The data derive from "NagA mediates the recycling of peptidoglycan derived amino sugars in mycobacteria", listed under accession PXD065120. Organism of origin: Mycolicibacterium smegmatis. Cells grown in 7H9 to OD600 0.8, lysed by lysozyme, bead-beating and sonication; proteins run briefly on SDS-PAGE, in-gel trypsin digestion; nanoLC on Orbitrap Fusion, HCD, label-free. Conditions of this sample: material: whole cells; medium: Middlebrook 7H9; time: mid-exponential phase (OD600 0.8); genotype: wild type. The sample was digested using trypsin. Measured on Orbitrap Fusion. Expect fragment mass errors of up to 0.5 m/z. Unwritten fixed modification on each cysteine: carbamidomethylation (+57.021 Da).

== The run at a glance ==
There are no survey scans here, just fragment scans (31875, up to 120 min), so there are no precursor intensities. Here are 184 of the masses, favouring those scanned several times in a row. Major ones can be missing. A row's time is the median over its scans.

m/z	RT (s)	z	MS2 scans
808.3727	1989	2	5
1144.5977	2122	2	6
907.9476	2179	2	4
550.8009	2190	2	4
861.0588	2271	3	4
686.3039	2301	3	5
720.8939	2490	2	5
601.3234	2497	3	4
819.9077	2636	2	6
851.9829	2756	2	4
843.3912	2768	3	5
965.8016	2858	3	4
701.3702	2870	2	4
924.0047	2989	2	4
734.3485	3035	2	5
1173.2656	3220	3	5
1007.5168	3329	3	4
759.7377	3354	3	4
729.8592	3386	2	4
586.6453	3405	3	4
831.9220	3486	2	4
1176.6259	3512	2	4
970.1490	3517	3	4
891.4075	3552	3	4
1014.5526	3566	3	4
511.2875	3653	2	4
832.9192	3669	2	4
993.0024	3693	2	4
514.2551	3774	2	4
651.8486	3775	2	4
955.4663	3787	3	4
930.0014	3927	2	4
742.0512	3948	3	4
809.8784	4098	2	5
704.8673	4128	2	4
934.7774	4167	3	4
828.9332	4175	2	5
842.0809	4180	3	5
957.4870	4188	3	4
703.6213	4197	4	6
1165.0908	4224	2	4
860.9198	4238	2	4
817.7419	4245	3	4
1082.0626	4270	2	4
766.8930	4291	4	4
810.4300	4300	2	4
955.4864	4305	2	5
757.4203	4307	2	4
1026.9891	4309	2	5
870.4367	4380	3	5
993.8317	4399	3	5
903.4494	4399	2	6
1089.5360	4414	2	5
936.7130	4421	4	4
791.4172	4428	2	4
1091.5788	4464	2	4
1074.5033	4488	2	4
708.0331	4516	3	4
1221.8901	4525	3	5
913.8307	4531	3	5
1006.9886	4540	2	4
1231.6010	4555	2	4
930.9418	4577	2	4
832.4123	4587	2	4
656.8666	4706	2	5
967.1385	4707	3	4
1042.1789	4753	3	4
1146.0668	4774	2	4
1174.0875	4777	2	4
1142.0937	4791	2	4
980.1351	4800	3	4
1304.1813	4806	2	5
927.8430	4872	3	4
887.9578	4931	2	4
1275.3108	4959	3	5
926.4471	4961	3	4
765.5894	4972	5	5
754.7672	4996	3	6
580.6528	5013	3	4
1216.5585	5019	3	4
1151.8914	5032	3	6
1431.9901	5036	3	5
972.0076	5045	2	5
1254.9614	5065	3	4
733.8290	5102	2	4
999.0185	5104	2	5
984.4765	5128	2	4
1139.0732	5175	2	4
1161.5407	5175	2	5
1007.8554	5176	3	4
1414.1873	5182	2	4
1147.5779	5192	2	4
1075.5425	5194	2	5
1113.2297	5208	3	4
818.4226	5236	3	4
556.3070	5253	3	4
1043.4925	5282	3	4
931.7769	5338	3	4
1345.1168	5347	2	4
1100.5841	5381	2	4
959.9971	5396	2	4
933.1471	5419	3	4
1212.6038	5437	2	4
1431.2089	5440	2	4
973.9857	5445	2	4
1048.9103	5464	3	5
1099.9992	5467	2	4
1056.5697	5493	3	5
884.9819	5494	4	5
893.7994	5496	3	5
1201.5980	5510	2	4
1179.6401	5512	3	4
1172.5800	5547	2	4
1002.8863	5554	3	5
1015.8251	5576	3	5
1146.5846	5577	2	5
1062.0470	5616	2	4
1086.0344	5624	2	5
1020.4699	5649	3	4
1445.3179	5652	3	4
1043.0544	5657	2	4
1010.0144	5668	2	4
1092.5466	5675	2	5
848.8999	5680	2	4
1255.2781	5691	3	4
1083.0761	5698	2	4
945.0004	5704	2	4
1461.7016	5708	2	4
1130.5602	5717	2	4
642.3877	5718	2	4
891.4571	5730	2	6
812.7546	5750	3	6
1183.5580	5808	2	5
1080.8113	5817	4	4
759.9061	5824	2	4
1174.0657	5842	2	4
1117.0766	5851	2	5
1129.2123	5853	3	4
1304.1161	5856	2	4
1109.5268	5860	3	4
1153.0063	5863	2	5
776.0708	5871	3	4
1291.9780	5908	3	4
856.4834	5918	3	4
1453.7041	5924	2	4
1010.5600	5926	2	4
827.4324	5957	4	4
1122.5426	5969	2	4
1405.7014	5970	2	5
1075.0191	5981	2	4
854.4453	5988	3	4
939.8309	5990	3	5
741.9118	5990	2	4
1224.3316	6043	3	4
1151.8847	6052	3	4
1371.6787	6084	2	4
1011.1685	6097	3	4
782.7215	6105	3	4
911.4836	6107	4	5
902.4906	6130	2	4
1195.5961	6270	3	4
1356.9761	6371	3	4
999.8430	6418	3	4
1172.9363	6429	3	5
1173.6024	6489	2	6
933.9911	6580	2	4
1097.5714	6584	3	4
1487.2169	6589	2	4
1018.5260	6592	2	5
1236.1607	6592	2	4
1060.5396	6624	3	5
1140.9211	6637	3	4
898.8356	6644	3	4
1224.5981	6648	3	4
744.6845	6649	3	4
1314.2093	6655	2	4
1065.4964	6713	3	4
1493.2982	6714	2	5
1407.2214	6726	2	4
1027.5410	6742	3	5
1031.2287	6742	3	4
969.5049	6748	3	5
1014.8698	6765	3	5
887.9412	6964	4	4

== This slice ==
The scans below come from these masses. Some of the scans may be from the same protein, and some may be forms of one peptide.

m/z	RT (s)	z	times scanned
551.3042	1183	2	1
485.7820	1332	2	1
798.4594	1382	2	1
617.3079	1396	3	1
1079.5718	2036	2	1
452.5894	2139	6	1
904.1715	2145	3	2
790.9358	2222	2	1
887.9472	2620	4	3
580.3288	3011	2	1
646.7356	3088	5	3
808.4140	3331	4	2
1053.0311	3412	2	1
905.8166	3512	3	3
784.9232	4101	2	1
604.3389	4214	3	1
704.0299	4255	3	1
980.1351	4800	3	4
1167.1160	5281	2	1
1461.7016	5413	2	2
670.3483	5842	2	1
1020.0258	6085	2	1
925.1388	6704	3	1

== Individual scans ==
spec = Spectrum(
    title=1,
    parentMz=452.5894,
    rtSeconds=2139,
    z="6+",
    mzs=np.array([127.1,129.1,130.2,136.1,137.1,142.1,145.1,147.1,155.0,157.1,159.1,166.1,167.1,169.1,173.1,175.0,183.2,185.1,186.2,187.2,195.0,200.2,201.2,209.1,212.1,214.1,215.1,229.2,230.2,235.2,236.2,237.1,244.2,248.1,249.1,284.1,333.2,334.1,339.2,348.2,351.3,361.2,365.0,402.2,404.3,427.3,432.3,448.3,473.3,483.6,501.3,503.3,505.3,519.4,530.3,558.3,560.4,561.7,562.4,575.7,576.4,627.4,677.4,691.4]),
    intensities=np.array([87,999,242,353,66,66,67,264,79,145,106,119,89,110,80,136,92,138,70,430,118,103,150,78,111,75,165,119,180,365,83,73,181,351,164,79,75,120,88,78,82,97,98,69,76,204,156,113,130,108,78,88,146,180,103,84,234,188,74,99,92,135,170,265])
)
Assignment: TKPHVNIGTIGHVDHGKTTLTAAITK, 0.90
Fragment matches: 147.1 y1, 248.1 y2, 361.2 y3, 432.3 y4, 503.3 y5, 677.4 b6, 339.2 b6 2+, 129.1 y1-H2O, 230.2 b2 or y2-H2O

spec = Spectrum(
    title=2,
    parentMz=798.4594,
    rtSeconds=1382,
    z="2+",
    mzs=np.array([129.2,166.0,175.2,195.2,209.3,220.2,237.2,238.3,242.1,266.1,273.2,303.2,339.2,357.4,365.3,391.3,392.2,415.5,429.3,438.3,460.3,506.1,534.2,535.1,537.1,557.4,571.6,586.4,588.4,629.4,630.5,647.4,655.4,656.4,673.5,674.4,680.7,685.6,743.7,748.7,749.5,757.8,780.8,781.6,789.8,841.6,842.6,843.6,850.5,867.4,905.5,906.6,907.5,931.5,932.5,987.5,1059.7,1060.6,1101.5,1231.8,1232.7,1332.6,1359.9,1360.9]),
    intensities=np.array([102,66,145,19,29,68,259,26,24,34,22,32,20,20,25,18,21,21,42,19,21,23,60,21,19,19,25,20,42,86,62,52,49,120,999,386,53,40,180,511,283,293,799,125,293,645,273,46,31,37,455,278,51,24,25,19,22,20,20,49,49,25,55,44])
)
Assignment: VHKGDTVLVISGKDK, 0.99
Fragment matches: 534.2 y5, 647.4 y6, 1059.7 y10, 1231.8 y12, 1359.9 y13, 680.7 y13 2+, 748.7 y14 2+, 237.2 b2, 365.3 b3, 850.5 b8, 129.2 y1-H2O, 429.3 y4-H2O, 629.4 y6-H2O, 931.5 b9-H2O, 932.5 b9-NH3, 209.3 a2, 789.8 precursor-H2O 2+, 535.1 y5 isotope, 1360.9 y13 isotope

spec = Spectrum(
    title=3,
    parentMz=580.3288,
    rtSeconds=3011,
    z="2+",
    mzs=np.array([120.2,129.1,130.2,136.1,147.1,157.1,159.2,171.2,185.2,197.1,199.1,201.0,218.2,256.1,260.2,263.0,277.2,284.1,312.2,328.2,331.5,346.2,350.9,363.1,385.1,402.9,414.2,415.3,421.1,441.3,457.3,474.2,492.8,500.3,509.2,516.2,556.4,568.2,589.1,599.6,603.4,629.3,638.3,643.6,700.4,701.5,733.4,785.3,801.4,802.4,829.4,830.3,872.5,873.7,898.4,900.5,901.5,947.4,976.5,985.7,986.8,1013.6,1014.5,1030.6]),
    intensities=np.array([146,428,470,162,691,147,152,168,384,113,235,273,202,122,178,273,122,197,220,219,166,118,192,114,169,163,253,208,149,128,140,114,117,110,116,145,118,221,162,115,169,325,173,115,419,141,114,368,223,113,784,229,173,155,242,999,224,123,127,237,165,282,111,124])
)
Assignment: RLDMLAEAIK, 0.99
Fragment matches: 147.1 y1, 260.2 y2, 385.1 b3, 516.2 b4, 629.3 b5, 700.4 b6, 829.4 b7, 900.5 b8, 1013.6 b9, 129.1 a1, 801.4 a7, 872.5 y8-H2O or a8, 701.5 b6 isotope, 830.3 b7 isotope, 901.5 b8 isotope, 1014.5 b9 isotope

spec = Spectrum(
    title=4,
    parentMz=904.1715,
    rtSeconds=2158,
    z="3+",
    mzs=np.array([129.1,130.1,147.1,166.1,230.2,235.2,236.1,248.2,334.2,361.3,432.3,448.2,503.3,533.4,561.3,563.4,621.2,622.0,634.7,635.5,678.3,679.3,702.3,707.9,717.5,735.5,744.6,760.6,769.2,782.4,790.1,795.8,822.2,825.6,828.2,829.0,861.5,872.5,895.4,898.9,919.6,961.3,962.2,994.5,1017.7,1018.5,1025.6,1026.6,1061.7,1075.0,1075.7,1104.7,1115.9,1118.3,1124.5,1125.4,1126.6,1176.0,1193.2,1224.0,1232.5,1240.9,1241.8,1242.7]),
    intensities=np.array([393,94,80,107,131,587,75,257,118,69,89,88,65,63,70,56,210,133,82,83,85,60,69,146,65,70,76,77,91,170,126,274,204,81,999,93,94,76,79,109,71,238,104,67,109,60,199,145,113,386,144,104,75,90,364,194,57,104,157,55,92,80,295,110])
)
Same neutral mass as scan 1, at another charge and at about the same time. Shared peaks include scan 1's y1, y2, y3, y4 and y5.
Assignment: TKPHVNIGTIGHVDHGKTTLTAAITK, 0.99
Fragment matches: 147.1 y1, 248.2 y2, 361.3 y3, 432.3 y4, 503.3 y5, 717.5 y7, 919.6 y9, 1104.7 y11, 1241.8 y12, 825.6 y16 2+, 961.3 y19 2+, 1017.7 y20 2+, 1075.0 y21 2+, 1124.5 y22 2+, 828.2 y24 3+, 230.2 b2, 563.4 b5, 1061.7 b10, 735.5 b14 2+, 1176.0 b23 2+, 129.1 y1-H2O, 1232.5 b24 2+ or y24-H2O 2+, 1242.7 y12 isotope

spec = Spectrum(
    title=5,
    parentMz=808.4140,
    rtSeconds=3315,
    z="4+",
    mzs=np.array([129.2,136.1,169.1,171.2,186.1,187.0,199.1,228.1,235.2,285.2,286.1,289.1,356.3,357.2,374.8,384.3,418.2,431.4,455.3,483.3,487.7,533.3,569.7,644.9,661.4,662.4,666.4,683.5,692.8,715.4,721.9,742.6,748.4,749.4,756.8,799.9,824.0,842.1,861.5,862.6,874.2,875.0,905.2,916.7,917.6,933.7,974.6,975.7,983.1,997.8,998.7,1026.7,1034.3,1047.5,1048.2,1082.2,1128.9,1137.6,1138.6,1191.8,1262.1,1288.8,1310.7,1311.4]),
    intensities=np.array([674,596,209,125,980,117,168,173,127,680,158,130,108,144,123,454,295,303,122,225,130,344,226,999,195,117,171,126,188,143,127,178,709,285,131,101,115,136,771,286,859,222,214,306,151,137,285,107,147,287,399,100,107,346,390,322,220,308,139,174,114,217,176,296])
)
Assignment: GQVVVKPGTTTPHTEFEGQ[Deamidated]VYILSKDEGGR, 0.80
Fragment matches: 289.1 y3, 418.2 y4, 533.3 y5, 661.4 y6, 748.4 y7, 861.5 y8, 431.4 y8 2+, 974.6 y9, 1137.6 y10, 1082.2 y19 2+, 721.9 y19 3+, 1262.1 y23 2+, 1310.7 y24 2+, 874.2 y24 3+, 916.7 y25 3+, 983.1 y27 3+, 186.1 b2, 285.2 b3, 384.3 b4, 483.3 b5, 905.2 b17 2+, 933.7 b18 2+, 1047.5 b20 2+, 169.1 b2-NH3, 356.3 a4, 455.3 a5, 683.5 y12 2+ or y18-H2O 3+, 136.1 immonium Y, 749.4 y7 isotope, 862.6 y8 isotope, 975.7 y9 isotope, 1138.6 y10 isotope

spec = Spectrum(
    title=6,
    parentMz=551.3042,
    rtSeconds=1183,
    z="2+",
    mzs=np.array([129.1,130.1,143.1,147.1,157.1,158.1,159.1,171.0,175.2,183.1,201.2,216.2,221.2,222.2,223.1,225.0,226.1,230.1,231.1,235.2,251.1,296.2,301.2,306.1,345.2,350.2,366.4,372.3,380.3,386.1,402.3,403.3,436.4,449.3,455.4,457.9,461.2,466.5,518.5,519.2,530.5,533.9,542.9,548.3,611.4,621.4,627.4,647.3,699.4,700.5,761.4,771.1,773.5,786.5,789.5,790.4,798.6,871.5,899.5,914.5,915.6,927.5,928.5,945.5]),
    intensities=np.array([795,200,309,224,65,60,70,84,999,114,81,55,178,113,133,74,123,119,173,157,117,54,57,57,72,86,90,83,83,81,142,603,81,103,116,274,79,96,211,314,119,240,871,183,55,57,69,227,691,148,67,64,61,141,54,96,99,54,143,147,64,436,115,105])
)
Assignment: GIKREDVER, 0.98
Fragment matches: 175.2 y1, 403.3 y3, 647.3 y5, 402.3 y6 2+, 466.5 y7 2+, 171.0 b2, 455.4 b4, 699.4 b6, 798.6 b7, 927.5 b8, 157.1 y1-H2O, 914.5 y7-NH3, 143.1 a2, 899.5 a8, 700.5 b6 isotope, 915.6 y7-NH3 isotope, 928.5 b8 isotope

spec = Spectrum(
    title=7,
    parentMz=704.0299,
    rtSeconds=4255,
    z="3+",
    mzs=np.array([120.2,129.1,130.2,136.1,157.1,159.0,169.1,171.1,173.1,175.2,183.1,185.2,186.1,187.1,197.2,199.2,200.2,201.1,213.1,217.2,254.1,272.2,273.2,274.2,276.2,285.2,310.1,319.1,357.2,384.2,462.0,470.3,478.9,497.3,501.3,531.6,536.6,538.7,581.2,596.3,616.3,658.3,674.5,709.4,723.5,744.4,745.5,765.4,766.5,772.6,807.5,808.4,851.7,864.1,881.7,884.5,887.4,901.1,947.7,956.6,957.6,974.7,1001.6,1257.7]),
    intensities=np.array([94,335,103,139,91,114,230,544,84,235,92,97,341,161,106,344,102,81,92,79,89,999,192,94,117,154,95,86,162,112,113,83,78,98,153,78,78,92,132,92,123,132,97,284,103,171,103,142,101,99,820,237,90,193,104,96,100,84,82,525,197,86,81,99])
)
Assignment: VVGQIPVCWDPDKDAAIAR, 0.99
Fragment matches: 175.2 y1, 501.3 y5, 616.3 y6, 744.4 y7, 478.9 y9 2+, 536.6 y10 2+, 1257.7 y11, 709.4 y12 2+, 807.5 y14 2+, 864.1 y15 2+, 199.2 b2, 384.2 b4, 497.3 b5, 157.1 y1-H2O, 947.7 y17-H2O 2+, 171.1 a2, 956.6 y17 2+ or y9, 159.0 immonium W, 745.5 y7 isotope

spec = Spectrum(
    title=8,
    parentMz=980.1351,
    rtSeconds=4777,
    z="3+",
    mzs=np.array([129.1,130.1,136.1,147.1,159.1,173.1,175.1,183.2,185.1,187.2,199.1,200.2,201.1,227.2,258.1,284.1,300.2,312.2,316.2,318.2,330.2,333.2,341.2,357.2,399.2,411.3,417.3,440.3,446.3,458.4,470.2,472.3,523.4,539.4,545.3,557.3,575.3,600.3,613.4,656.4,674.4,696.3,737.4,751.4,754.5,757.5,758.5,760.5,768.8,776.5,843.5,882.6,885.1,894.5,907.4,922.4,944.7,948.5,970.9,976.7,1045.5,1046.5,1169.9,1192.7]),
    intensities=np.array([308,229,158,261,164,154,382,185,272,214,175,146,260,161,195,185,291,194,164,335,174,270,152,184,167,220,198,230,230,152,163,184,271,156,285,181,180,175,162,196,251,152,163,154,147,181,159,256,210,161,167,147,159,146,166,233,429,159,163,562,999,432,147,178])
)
Assignment: TTDVTGVVTLPEGTEM[Oxidation]VM[Oxidation]PGDNTDISVK, 0.90
Fragment matches: 147.1 y1, 333.2 y3, 446.3 y4, 776.5 y7, 948.5 y9, 1045.5 y10, 523.4 y10 2+, 1192.7 y11, 976.7 y18 2+, 318.2 b3, 417.3 b4, 575.3 b6, 674.4 b7, 129.1 y1-H2O, 316.2 y3-NH3, 185.1 b2-H2O, 399.2 b4-H2O, 557.3 b6-H2O, 656.4 b7-H2O, 175.1 a2, 1046.5 y10 isotope

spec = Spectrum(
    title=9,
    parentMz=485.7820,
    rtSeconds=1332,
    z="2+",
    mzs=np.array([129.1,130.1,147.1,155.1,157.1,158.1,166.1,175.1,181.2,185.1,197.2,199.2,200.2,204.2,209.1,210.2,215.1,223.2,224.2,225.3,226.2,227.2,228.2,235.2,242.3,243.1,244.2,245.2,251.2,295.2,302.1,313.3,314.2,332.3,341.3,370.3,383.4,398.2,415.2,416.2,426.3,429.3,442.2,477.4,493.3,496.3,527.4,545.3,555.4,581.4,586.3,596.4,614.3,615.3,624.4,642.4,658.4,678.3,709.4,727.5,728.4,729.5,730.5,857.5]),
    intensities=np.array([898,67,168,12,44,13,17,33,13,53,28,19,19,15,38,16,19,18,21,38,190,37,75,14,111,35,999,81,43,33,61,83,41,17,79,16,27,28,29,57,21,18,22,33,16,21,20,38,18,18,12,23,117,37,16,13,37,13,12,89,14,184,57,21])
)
Assignment: LKALEGDPK, 0.99
Fragment matches: 147.1 y1, 244.2 y2, 416.2 y4, 545.3 y5, 658.4 y6, 729.5 y7, 857.5 y8, 242.3 b2, 313.3 b3, 426.3 b4, 727.5 b7, 129.1 y1-H2O, 226.2 y2-H2O, 341.3 y3-H2O, 398.2 y4-H2O, 224.2 b2-H2O, 225.3 b2-NH3, 295.2 b3-H2O, 728.4 b7 isotope, 730.5 y7 isotope

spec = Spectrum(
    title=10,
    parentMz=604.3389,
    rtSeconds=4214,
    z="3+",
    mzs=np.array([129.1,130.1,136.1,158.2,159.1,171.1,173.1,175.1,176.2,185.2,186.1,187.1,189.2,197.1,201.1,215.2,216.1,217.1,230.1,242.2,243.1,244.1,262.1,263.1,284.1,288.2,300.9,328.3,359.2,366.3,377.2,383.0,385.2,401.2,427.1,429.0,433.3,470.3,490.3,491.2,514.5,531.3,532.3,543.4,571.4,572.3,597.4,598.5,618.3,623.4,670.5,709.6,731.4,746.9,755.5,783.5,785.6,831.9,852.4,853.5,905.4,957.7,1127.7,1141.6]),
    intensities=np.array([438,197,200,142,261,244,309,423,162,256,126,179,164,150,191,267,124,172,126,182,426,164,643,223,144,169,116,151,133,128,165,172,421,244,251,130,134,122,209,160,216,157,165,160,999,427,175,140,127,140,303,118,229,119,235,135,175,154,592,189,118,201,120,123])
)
Assignment: KLLDQGQAGDN[Deamidated]VGLLLR, 0.98
Fragment matches: 175.1 y1, 288.2 y2, 401.2 y3, 514.5 y4, 571.4 y5, 670.5 y6, 957.7 y9, 242.2 b2, 470.3 b4, 328.3 b6 2+, 783.5 b7, 1141.6 b11, 158.2 y1-NH3, 785.6 y7 or y15 2+, 572.3 y5 isotope

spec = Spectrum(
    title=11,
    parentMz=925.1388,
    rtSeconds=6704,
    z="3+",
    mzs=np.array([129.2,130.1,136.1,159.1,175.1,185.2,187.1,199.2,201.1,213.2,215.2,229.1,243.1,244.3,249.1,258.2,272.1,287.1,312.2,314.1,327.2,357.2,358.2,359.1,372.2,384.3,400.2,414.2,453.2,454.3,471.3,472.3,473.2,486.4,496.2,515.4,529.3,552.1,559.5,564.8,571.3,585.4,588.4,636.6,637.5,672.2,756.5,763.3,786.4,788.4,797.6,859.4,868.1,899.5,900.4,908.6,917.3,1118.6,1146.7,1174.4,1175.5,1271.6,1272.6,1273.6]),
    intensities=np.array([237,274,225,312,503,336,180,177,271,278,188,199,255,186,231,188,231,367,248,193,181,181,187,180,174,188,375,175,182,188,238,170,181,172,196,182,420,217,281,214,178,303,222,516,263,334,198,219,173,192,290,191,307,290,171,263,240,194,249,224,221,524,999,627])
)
Assignment: RAAARWSCGISWWSVAVSWARPGR, 0.55
Fragment matches: 175.1 y1, 243.1 y4 2+, 400.2 b7 2+, 559.5 b14 3+, 1271.6 b22 2+, 215.2 y2-NH3, 312.2 y3-NH3, 129.2 a1, 159.1 immonium W

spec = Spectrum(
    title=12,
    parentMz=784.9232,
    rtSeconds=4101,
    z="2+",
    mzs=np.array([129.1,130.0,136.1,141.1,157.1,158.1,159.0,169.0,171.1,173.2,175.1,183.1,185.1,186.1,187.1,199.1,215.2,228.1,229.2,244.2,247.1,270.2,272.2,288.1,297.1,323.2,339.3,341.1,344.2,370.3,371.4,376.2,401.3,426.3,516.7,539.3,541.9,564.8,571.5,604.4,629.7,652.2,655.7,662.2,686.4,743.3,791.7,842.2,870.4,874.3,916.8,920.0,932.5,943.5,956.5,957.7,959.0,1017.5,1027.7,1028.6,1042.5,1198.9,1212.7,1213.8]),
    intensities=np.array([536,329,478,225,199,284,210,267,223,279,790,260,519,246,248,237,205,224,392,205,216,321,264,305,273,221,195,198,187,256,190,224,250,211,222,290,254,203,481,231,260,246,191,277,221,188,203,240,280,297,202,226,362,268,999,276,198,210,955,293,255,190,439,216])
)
Against scan 10, the neutral mass is about 242.16 Da lighter. Shared peaks include scan 10's y1, y2, y3 and y5.
Assignment: LDQGQAGDNVGLLLR, 0.99
Fragment matches: 175.1 y1, 288.1 y2, 401.3 y3, 571.5 y5, 956.5 y9, 1027.7 y10, 1212.7 y12, 229.2 b2, 157.1 y1-H2O, 158.1 y1-NH3, 270.2 y2-H2O, 339.3 b3-H2O, 652.2 b7-H2O, 957.7 y9 isotope, 1028.6 y10 isotope, 1213.8 y12 isotope

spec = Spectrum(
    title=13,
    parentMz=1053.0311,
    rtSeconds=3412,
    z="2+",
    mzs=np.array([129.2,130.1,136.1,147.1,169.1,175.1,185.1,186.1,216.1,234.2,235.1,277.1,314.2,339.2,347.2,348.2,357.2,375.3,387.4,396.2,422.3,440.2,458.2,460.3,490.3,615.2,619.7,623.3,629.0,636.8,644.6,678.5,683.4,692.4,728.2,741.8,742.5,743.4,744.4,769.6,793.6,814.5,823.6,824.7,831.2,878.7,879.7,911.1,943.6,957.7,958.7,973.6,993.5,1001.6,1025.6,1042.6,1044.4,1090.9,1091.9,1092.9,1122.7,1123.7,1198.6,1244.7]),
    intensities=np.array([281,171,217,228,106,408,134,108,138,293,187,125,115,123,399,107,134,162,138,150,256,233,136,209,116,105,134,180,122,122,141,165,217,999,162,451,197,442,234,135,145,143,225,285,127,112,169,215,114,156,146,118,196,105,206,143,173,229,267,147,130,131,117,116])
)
Assignment: PGTTTPHTEFEGQVYILSK, 0.99
Fragment matches: 147.1 y1, 234.2 y2, 347.2 y3, 460.3 y4, 623.3 y5, 824.7 y14 2+, 357.2 b4, 458.2 b5, 1198.6 b11, 741.8 b14 2+, 823.6 b15 2+, 129.2 y1-H2O, 216.1 y2-H2O, 339.2 b4-H2O, 440.2 b5-H2O, 692.4 b7 or b13 2+, 136.1 immonium Y

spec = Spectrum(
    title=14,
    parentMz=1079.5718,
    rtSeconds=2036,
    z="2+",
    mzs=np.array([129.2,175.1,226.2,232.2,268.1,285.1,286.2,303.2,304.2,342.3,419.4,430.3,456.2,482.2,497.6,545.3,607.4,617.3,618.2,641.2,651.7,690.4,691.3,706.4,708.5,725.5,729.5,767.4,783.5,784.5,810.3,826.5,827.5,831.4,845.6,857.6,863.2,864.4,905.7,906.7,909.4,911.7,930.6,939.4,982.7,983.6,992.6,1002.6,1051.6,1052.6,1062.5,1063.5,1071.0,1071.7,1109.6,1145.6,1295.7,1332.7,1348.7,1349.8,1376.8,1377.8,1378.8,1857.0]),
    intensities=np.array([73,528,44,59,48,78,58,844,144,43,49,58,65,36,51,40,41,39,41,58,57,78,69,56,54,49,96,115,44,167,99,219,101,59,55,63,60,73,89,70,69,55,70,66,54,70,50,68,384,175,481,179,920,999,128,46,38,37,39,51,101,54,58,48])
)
Assignment: QRGITINISHVEYQTDKR, 0.90
Fragment matches: 175.1 y1, 303.2 y2, 810.3 y6, 939.4 y7, 285.1 b2, 342.3 b3, 783.5 b7, 983.6 b9, 1348.7 b12, 1857.0 y16-NH3, 268.1 b2-NH3, 1071.0 precursor-H2O 2+

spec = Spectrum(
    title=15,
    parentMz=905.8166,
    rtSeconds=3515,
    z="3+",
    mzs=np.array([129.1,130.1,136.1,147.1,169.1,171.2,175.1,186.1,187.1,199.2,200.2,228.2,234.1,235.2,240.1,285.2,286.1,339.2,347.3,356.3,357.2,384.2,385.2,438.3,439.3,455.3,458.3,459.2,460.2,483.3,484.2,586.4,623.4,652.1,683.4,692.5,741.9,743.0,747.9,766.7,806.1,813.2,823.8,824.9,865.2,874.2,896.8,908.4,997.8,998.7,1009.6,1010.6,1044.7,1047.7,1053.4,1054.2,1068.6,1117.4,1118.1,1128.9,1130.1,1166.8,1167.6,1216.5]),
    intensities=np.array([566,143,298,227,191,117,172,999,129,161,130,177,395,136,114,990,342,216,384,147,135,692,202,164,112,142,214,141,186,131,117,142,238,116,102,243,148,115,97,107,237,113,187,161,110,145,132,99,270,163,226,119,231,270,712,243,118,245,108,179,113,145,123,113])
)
Relative to scan 13, this peptide measures about 610.38 Da heavier. The peaks in common include scan 13's y1, y2, y3, y4 and y5. Shifted by that mass, divided by the ion's charge: that scan's b5 to 1068.6 (b11 here), b15 2+ to 1128.9 (b21 2+ here).
Assignment: GQVVVKPGTTTPHTEFEGQVYILSK, 0.99
Fragment matches: 147.1 y1, 234.1 y2, 347.3 y3, 460.2 y4, 623.4 y5, 1053.4 y19 2+, 1117.4 y20 2+, 1166.8 y21 2+, 186.1 b2, 285.2 b3, 384.2 b4, 483.3 b5, 1068.6 b11, 652.1 b13 2+, 997.8 b19 2+, 1128.9 b21 2+, 129.1 y1-H2O, 169.1 b2-NH3, 356.3 a4, 455.3 a5, 136.1 immonium Y, 385.2 b4 isotope

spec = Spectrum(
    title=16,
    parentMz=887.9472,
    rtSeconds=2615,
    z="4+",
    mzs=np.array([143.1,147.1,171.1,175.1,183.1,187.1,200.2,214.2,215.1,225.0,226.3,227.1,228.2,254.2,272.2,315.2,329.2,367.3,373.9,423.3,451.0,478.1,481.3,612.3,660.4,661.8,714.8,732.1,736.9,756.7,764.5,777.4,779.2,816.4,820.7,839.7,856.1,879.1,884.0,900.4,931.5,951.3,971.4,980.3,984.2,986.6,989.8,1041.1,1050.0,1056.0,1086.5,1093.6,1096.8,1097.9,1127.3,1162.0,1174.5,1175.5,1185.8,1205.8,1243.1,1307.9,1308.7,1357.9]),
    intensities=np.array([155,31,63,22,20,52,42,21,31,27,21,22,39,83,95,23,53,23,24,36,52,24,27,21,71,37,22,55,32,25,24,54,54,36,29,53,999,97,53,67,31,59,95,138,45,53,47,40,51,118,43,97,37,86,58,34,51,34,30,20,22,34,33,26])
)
Assignment: GITINISHVEYQTDKRHYAHVDAPGHADYIK, 0.99
Fragment matches: 147.1 y1, 423.3 y3, 900.4 y8, 971.4 y9, 1086.5 y10, 989.8 y17 2+, 1097.9 y19 2+, 1243.1 y21 2+, 1093.6 y28 3+, 171.1 b2, 272.2 b3, 612.3 b6, 254.2 b3-H2O, 367.3 b4-H2O, 481.3 b5-H2O, 143.1 a2, 980.3 y25 3+ or y17-H2O 2+

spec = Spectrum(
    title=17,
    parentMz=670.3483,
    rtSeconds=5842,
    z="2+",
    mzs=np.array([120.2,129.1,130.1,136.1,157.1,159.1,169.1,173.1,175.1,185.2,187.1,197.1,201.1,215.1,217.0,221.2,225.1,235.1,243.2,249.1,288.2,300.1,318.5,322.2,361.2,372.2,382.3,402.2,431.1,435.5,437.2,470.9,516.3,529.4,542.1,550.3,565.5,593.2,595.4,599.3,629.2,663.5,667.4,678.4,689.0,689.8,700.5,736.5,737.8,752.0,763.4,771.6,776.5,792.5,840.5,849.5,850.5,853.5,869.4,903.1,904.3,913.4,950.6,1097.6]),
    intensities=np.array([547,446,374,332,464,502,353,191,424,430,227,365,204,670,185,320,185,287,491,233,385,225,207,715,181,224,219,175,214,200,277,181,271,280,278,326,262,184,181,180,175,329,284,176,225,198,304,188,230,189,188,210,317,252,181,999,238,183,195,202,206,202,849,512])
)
Assignment: ELFTGELIDFR, 0.99
Fragment matches: 175.1 y1, 322.2 y2, 437.2 y3, 550.3 y4, 663.5 y5, 792.5 y6, 849.5 y7, 950.6 y8, 1097.6 y9, 243.2 b2, 157.1 y1-H2O, 372.2 b3-H2O, 215.1 a2, 120.2 immonium F, 850.5 y7 isotope

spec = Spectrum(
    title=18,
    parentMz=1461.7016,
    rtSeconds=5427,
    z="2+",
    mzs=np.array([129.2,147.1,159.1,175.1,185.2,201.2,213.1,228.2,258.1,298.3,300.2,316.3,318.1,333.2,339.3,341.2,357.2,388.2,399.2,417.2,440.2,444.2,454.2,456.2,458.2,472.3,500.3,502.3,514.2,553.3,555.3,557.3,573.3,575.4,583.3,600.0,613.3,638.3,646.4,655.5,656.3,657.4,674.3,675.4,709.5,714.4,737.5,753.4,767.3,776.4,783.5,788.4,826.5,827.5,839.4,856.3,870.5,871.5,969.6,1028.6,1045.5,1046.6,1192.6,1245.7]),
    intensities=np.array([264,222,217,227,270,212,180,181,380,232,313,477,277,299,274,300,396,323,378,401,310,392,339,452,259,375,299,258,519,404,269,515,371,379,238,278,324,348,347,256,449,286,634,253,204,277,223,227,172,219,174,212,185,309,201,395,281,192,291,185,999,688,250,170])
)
Against scan 8, this peptide measures about 15.99 Da lighter. The peaks in common include that scan's b4, b6, b7, y1, y3, y7, y10 and y11.
Assignment: TTDVTGVVTLPEGTEMVM[Oxidation]PGDNTDISVK, 0.80 / TTDVTGVVTLPEGTEM[Oxidation]VMPGDNTDISVK, 0.05
The fragments leave the site open.
Fragment matches for the first candidate: 147.1 y1, 333.2 y3, 776.4 y7, 1045.5 y10, 1192.6 y11, 318.1 b3, 417.2 b4, 575.4 b6, 674.3 b7, 129.2 y1-H2O, 228.2 y2-H2O, 185.2 b2-H2O, 300.2 b3-H2O, 399.2 b4-H2O, 500.3 b5-H2O, 557.3 b6-H2O, 656.3 b7-H2O, 969.6 b10-H2O, 175.1 a2, 646.4 a7, 675.4 b7 isotope, 1046.6 y10 isotope

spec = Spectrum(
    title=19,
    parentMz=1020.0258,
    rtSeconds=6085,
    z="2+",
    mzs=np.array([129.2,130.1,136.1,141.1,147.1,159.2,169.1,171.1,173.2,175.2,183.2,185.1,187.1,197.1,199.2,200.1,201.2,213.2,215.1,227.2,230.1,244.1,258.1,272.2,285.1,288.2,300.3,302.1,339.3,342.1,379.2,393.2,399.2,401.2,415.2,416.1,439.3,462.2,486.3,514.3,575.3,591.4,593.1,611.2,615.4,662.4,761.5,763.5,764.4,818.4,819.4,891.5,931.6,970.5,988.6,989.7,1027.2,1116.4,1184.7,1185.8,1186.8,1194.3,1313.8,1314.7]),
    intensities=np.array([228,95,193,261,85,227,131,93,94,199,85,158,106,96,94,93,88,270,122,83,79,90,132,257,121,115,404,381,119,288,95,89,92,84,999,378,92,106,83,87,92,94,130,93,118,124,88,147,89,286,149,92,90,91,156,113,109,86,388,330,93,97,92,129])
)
Assignment: IWDVPDEPVGIGVSLTGER, 0.99
Fragment matches: 175.2 y1, 462.2 y4, 575.3 y5, 662.4 y6, 761.5 y7, 818.4 y8, 931.6 y9, 988.6 y10, 1184.7 y12, 593.1 y12 2+, 1313.8 y13, 763.5 y15 2+, 300.3 b2, 415.2 b3, 514.3 b4, 272.2 a2, 486.3 a4, 159.2 immonium W, 416.1 b3 isotope, 819.4 y8 isotope, 989.7 y10 isotope, 1185.8 y12 isotope

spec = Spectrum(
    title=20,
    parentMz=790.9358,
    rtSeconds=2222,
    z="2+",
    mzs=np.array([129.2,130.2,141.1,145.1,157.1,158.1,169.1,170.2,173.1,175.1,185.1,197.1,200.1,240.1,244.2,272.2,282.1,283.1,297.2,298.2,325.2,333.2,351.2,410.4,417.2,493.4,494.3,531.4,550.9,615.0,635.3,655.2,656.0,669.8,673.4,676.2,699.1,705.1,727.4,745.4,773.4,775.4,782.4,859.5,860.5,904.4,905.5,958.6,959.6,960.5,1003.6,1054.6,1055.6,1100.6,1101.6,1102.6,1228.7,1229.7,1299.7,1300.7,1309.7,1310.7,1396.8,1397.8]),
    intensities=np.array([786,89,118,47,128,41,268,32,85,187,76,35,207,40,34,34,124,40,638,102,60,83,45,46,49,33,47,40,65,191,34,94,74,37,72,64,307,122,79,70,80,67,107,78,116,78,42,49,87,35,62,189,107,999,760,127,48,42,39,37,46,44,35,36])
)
Assignment: QIAHRAREHVHAR, 0.50
Fragment matches: 175.1 y1, 904.4 y7, 157.1 y1-H2O, 958.6 y8-NH3, 905.5 y7 isotope

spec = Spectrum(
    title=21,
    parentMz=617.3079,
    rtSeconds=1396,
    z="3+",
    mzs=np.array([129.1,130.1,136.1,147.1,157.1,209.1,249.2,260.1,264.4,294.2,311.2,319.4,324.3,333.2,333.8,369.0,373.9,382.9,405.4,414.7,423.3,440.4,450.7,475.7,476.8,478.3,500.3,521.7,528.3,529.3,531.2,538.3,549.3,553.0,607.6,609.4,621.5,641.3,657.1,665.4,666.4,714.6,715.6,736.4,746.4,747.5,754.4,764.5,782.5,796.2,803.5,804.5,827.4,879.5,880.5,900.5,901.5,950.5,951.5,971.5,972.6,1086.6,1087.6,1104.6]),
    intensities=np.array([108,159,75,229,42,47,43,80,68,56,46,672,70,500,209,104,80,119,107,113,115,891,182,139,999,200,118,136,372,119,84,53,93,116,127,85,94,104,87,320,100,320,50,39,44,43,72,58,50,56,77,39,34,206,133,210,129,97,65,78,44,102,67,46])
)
Relative to scan 16, the neutral mass is about 1698.86 Da lighter. The peaks in common include scan 16's y1, y3, y8, y9 and y10.
Assignment: RHYAHVDAPGHADYIK, 0.99
Fragment matches: 147.1 y1, 260.1 y2, 423.3 y3, 538.3 y4, 609.4 y5, 803.5 y7, 900.5 y8, 450.7 y8 2+, 971.5 y9, 1086.6 y10, 294.2 b2, 528.3 b4, 665.4 b5, 333.2 b5 2+, 764.5 b6, 382.9 b6 2+, 879.5 b7, 440.4 b7 2+, 950.5 b8, 475.7 b8 2+, 1104.6 b10, 553.0 b10 2+, 369.0 b10 3+, 621.5 b11 2+, 414.7 b11 3+, 657.1 b12 2+, 714.6 b13 2+, 476.8 b13 3+, 796.2 b14 2+, 531.2 b14 3+, 130.1 y1-NH3, 500.3 a4, 736.4 a6, 129.1 y1-H2O or a1, 136.1 immonium Y, 529.3 b4 isotope, 666.4 b5 isotope, 804.5 y7 isotope, 880.5 b7 isotope, 901.5 y8 isotope, 951.5 b8 isotope, 972.6 y9 isotope, 1087.6 y10 isotope

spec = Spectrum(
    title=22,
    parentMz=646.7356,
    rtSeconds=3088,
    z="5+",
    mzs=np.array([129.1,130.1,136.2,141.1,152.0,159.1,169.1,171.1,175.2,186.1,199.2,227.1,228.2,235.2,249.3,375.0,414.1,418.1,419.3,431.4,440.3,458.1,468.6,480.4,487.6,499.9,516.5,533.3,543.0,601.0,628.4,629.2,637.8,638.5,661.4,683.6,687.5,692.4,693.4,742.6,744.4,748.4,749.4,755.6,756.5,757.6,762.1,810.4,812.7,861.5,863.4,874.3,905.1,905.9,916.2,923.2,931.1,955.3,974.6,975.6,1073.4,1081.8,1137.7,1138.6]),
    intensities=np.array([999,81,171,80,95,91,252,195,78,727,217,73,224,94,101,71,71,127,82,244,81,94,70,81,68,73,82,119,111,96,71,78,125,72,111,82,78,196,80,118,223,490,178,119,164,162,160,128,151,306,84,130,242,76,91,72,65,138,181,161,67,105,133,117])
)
Relative to scan 15, this peptide measures about 514.21 Da heavier. The peaks in common include that scan's b2. Shifted by that mass: scan 15's y1 to 661.4 (y6 here), y2 to 748.4 (y7 here), y3 to 861.5 (y8 here), y4 to 974.6 (y9 here).
Assignment: GQVVVKPGTTTPHTEFEGQVYILSKDEGGR, 0.90
Fragment matches: 175.2 y1, 418.1 y4, 533.3 y5, 661.4 y6, 748.4 y7, 861.5 y8, 431.4 y8 2+, 974.6 y9, 1081.8 y19 2+, 186.1 b2, 169.1 b2-NH3, 905.1 b17 2+ or y16-H2O 2+, 1137.7 y10 or a12, 136.2 immonium Y, 749.4 y7 isotope

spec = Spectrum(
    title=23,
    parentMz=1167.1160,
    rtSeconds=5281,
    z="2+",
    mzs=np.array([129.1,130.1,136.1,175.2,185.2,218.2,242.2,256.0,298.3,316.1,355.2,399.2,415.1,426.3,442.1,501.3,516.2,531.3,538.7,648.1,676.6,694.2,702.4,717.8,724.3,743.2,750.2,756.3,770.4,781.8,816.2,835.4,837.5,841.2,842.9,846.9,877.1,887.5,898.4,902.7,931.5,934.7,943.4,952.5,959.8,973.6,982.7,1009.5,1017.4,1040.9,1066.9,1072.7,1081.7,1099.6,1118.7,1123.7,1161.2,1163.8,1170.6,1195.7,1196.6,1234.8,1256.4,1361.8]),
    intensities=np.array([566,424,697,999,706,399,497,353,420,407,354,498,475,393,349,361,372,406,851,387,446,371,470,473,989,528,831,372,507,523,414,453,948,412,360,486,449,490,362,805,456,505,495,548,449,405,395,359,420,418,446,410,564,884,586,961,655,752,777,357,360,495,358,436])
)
Assignment: LAVSTDHLINVAPDAAVVEGWR, 0.90
Fragment matches: 175.2 y1, 887.5 y8, 1099.6 y10, 1170.6 y11, 931.5 y17 2+, 185.2 b2, 724.3 b7, 837.5 b8, 1234.8 b12

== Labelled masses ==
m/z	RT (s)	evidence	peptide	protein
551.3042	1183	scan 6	GIKREDVER	tuf
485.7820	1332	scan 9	LKALEGDPK	tuf
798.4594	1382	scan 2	VHKGDTVLVISGKDK	rplX
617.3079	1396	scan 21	RHYAHVDAPGHADYIK	tuf
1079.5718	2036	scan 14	QRGITINISHVEYQTDKR	tuf
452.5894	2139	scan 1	TKPHVNIGTIGHVDHGKTTLTAAITK	tuf
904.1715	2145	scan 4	TKPHVNIGTIGHVDHGKTTLTAAITK	tuf
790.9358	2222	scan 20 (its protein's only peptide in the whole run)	QIAHRAREHVHAR (only a guess)	RNA polymerase ECF-subfamily sigma factor (I7GBQ4), if the peptide is right (rests on one peptide)
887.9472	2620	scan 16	GITINISHVEYQTDKRHYAHVDAPGHADYIK	tuf
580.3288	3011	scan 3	RLDMLAEAIK	Dehydrogenase (A0QTC7)
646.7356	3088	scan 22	GQVVVKPGTTTPHTEFEGQVYILSKDEGGR	tuf
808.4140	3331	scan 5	GQVVVKPGTTTPHTEFEGQ[Deamidated]VYILSKDEGGR (uncertain)	tuf, if the peptide is right
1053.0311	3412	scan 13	PGTTTPHTEFEGQVYILSK	tuf
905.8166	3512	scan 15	GQVVVKPGTTTPHTEFEGQVYILSK	tuf
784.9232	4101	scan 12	LDQGQAGDNVGLLLR	tuf
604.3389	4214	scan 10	KLLDQGQAGDN[Deamidated]VGLLLR	tuf
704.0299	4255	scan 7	VVGQIPVCWDPDKDAAIAR	Dehydrogenase (A0QTC7)
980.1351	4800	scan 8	TTDVTGVVTLPEGTEM[Oxidation]VM[Oxidation]PGDNTDISVK	tuf
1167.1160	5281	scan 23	LAVSTDHLINVAPDAAVVEGWR	Dehydrogenase (A0QTC7)
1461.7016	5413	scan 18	TTDVTGVVTLPEGTEMVM[Oxidation]PGDNTDISVK (site uncertain)	tuf
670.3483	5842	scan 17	ELFTGELIDFR	Dehydrogenase (A0QTC7)
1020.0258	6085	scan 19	IWDVPDEPVGIGVSLTGER	Dehydrogenase (A0QTC7)
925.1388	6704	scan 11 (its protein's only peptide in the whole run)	RAAARWSCGISWWSVAVSWARPGR (uncertain)	Uncharacterized protein (A0R1H8), if the peptide is right (rests on one peptide)

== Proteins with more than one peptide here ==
- Scans 1, 4, 6, 8, 9, 10, 12, 13, 14, 15, 16, 18, 21 and 22: 12 peptides of Elongation factor Tu (tuf, A0QS98). These scans cover residues 9-34, 60-92, 177-185, 266-321 and 337-364 of its 396 residues. Scan 5 may belong here too.
- Scans 3, 7, 17, 19 and 23: 5 peptides of Dehydrogenase (MSMEG_1794, A0QTC7). These scans cover residues 131-140, 144-154, 165-183, 188-209 and 223-241 of its 335 residues.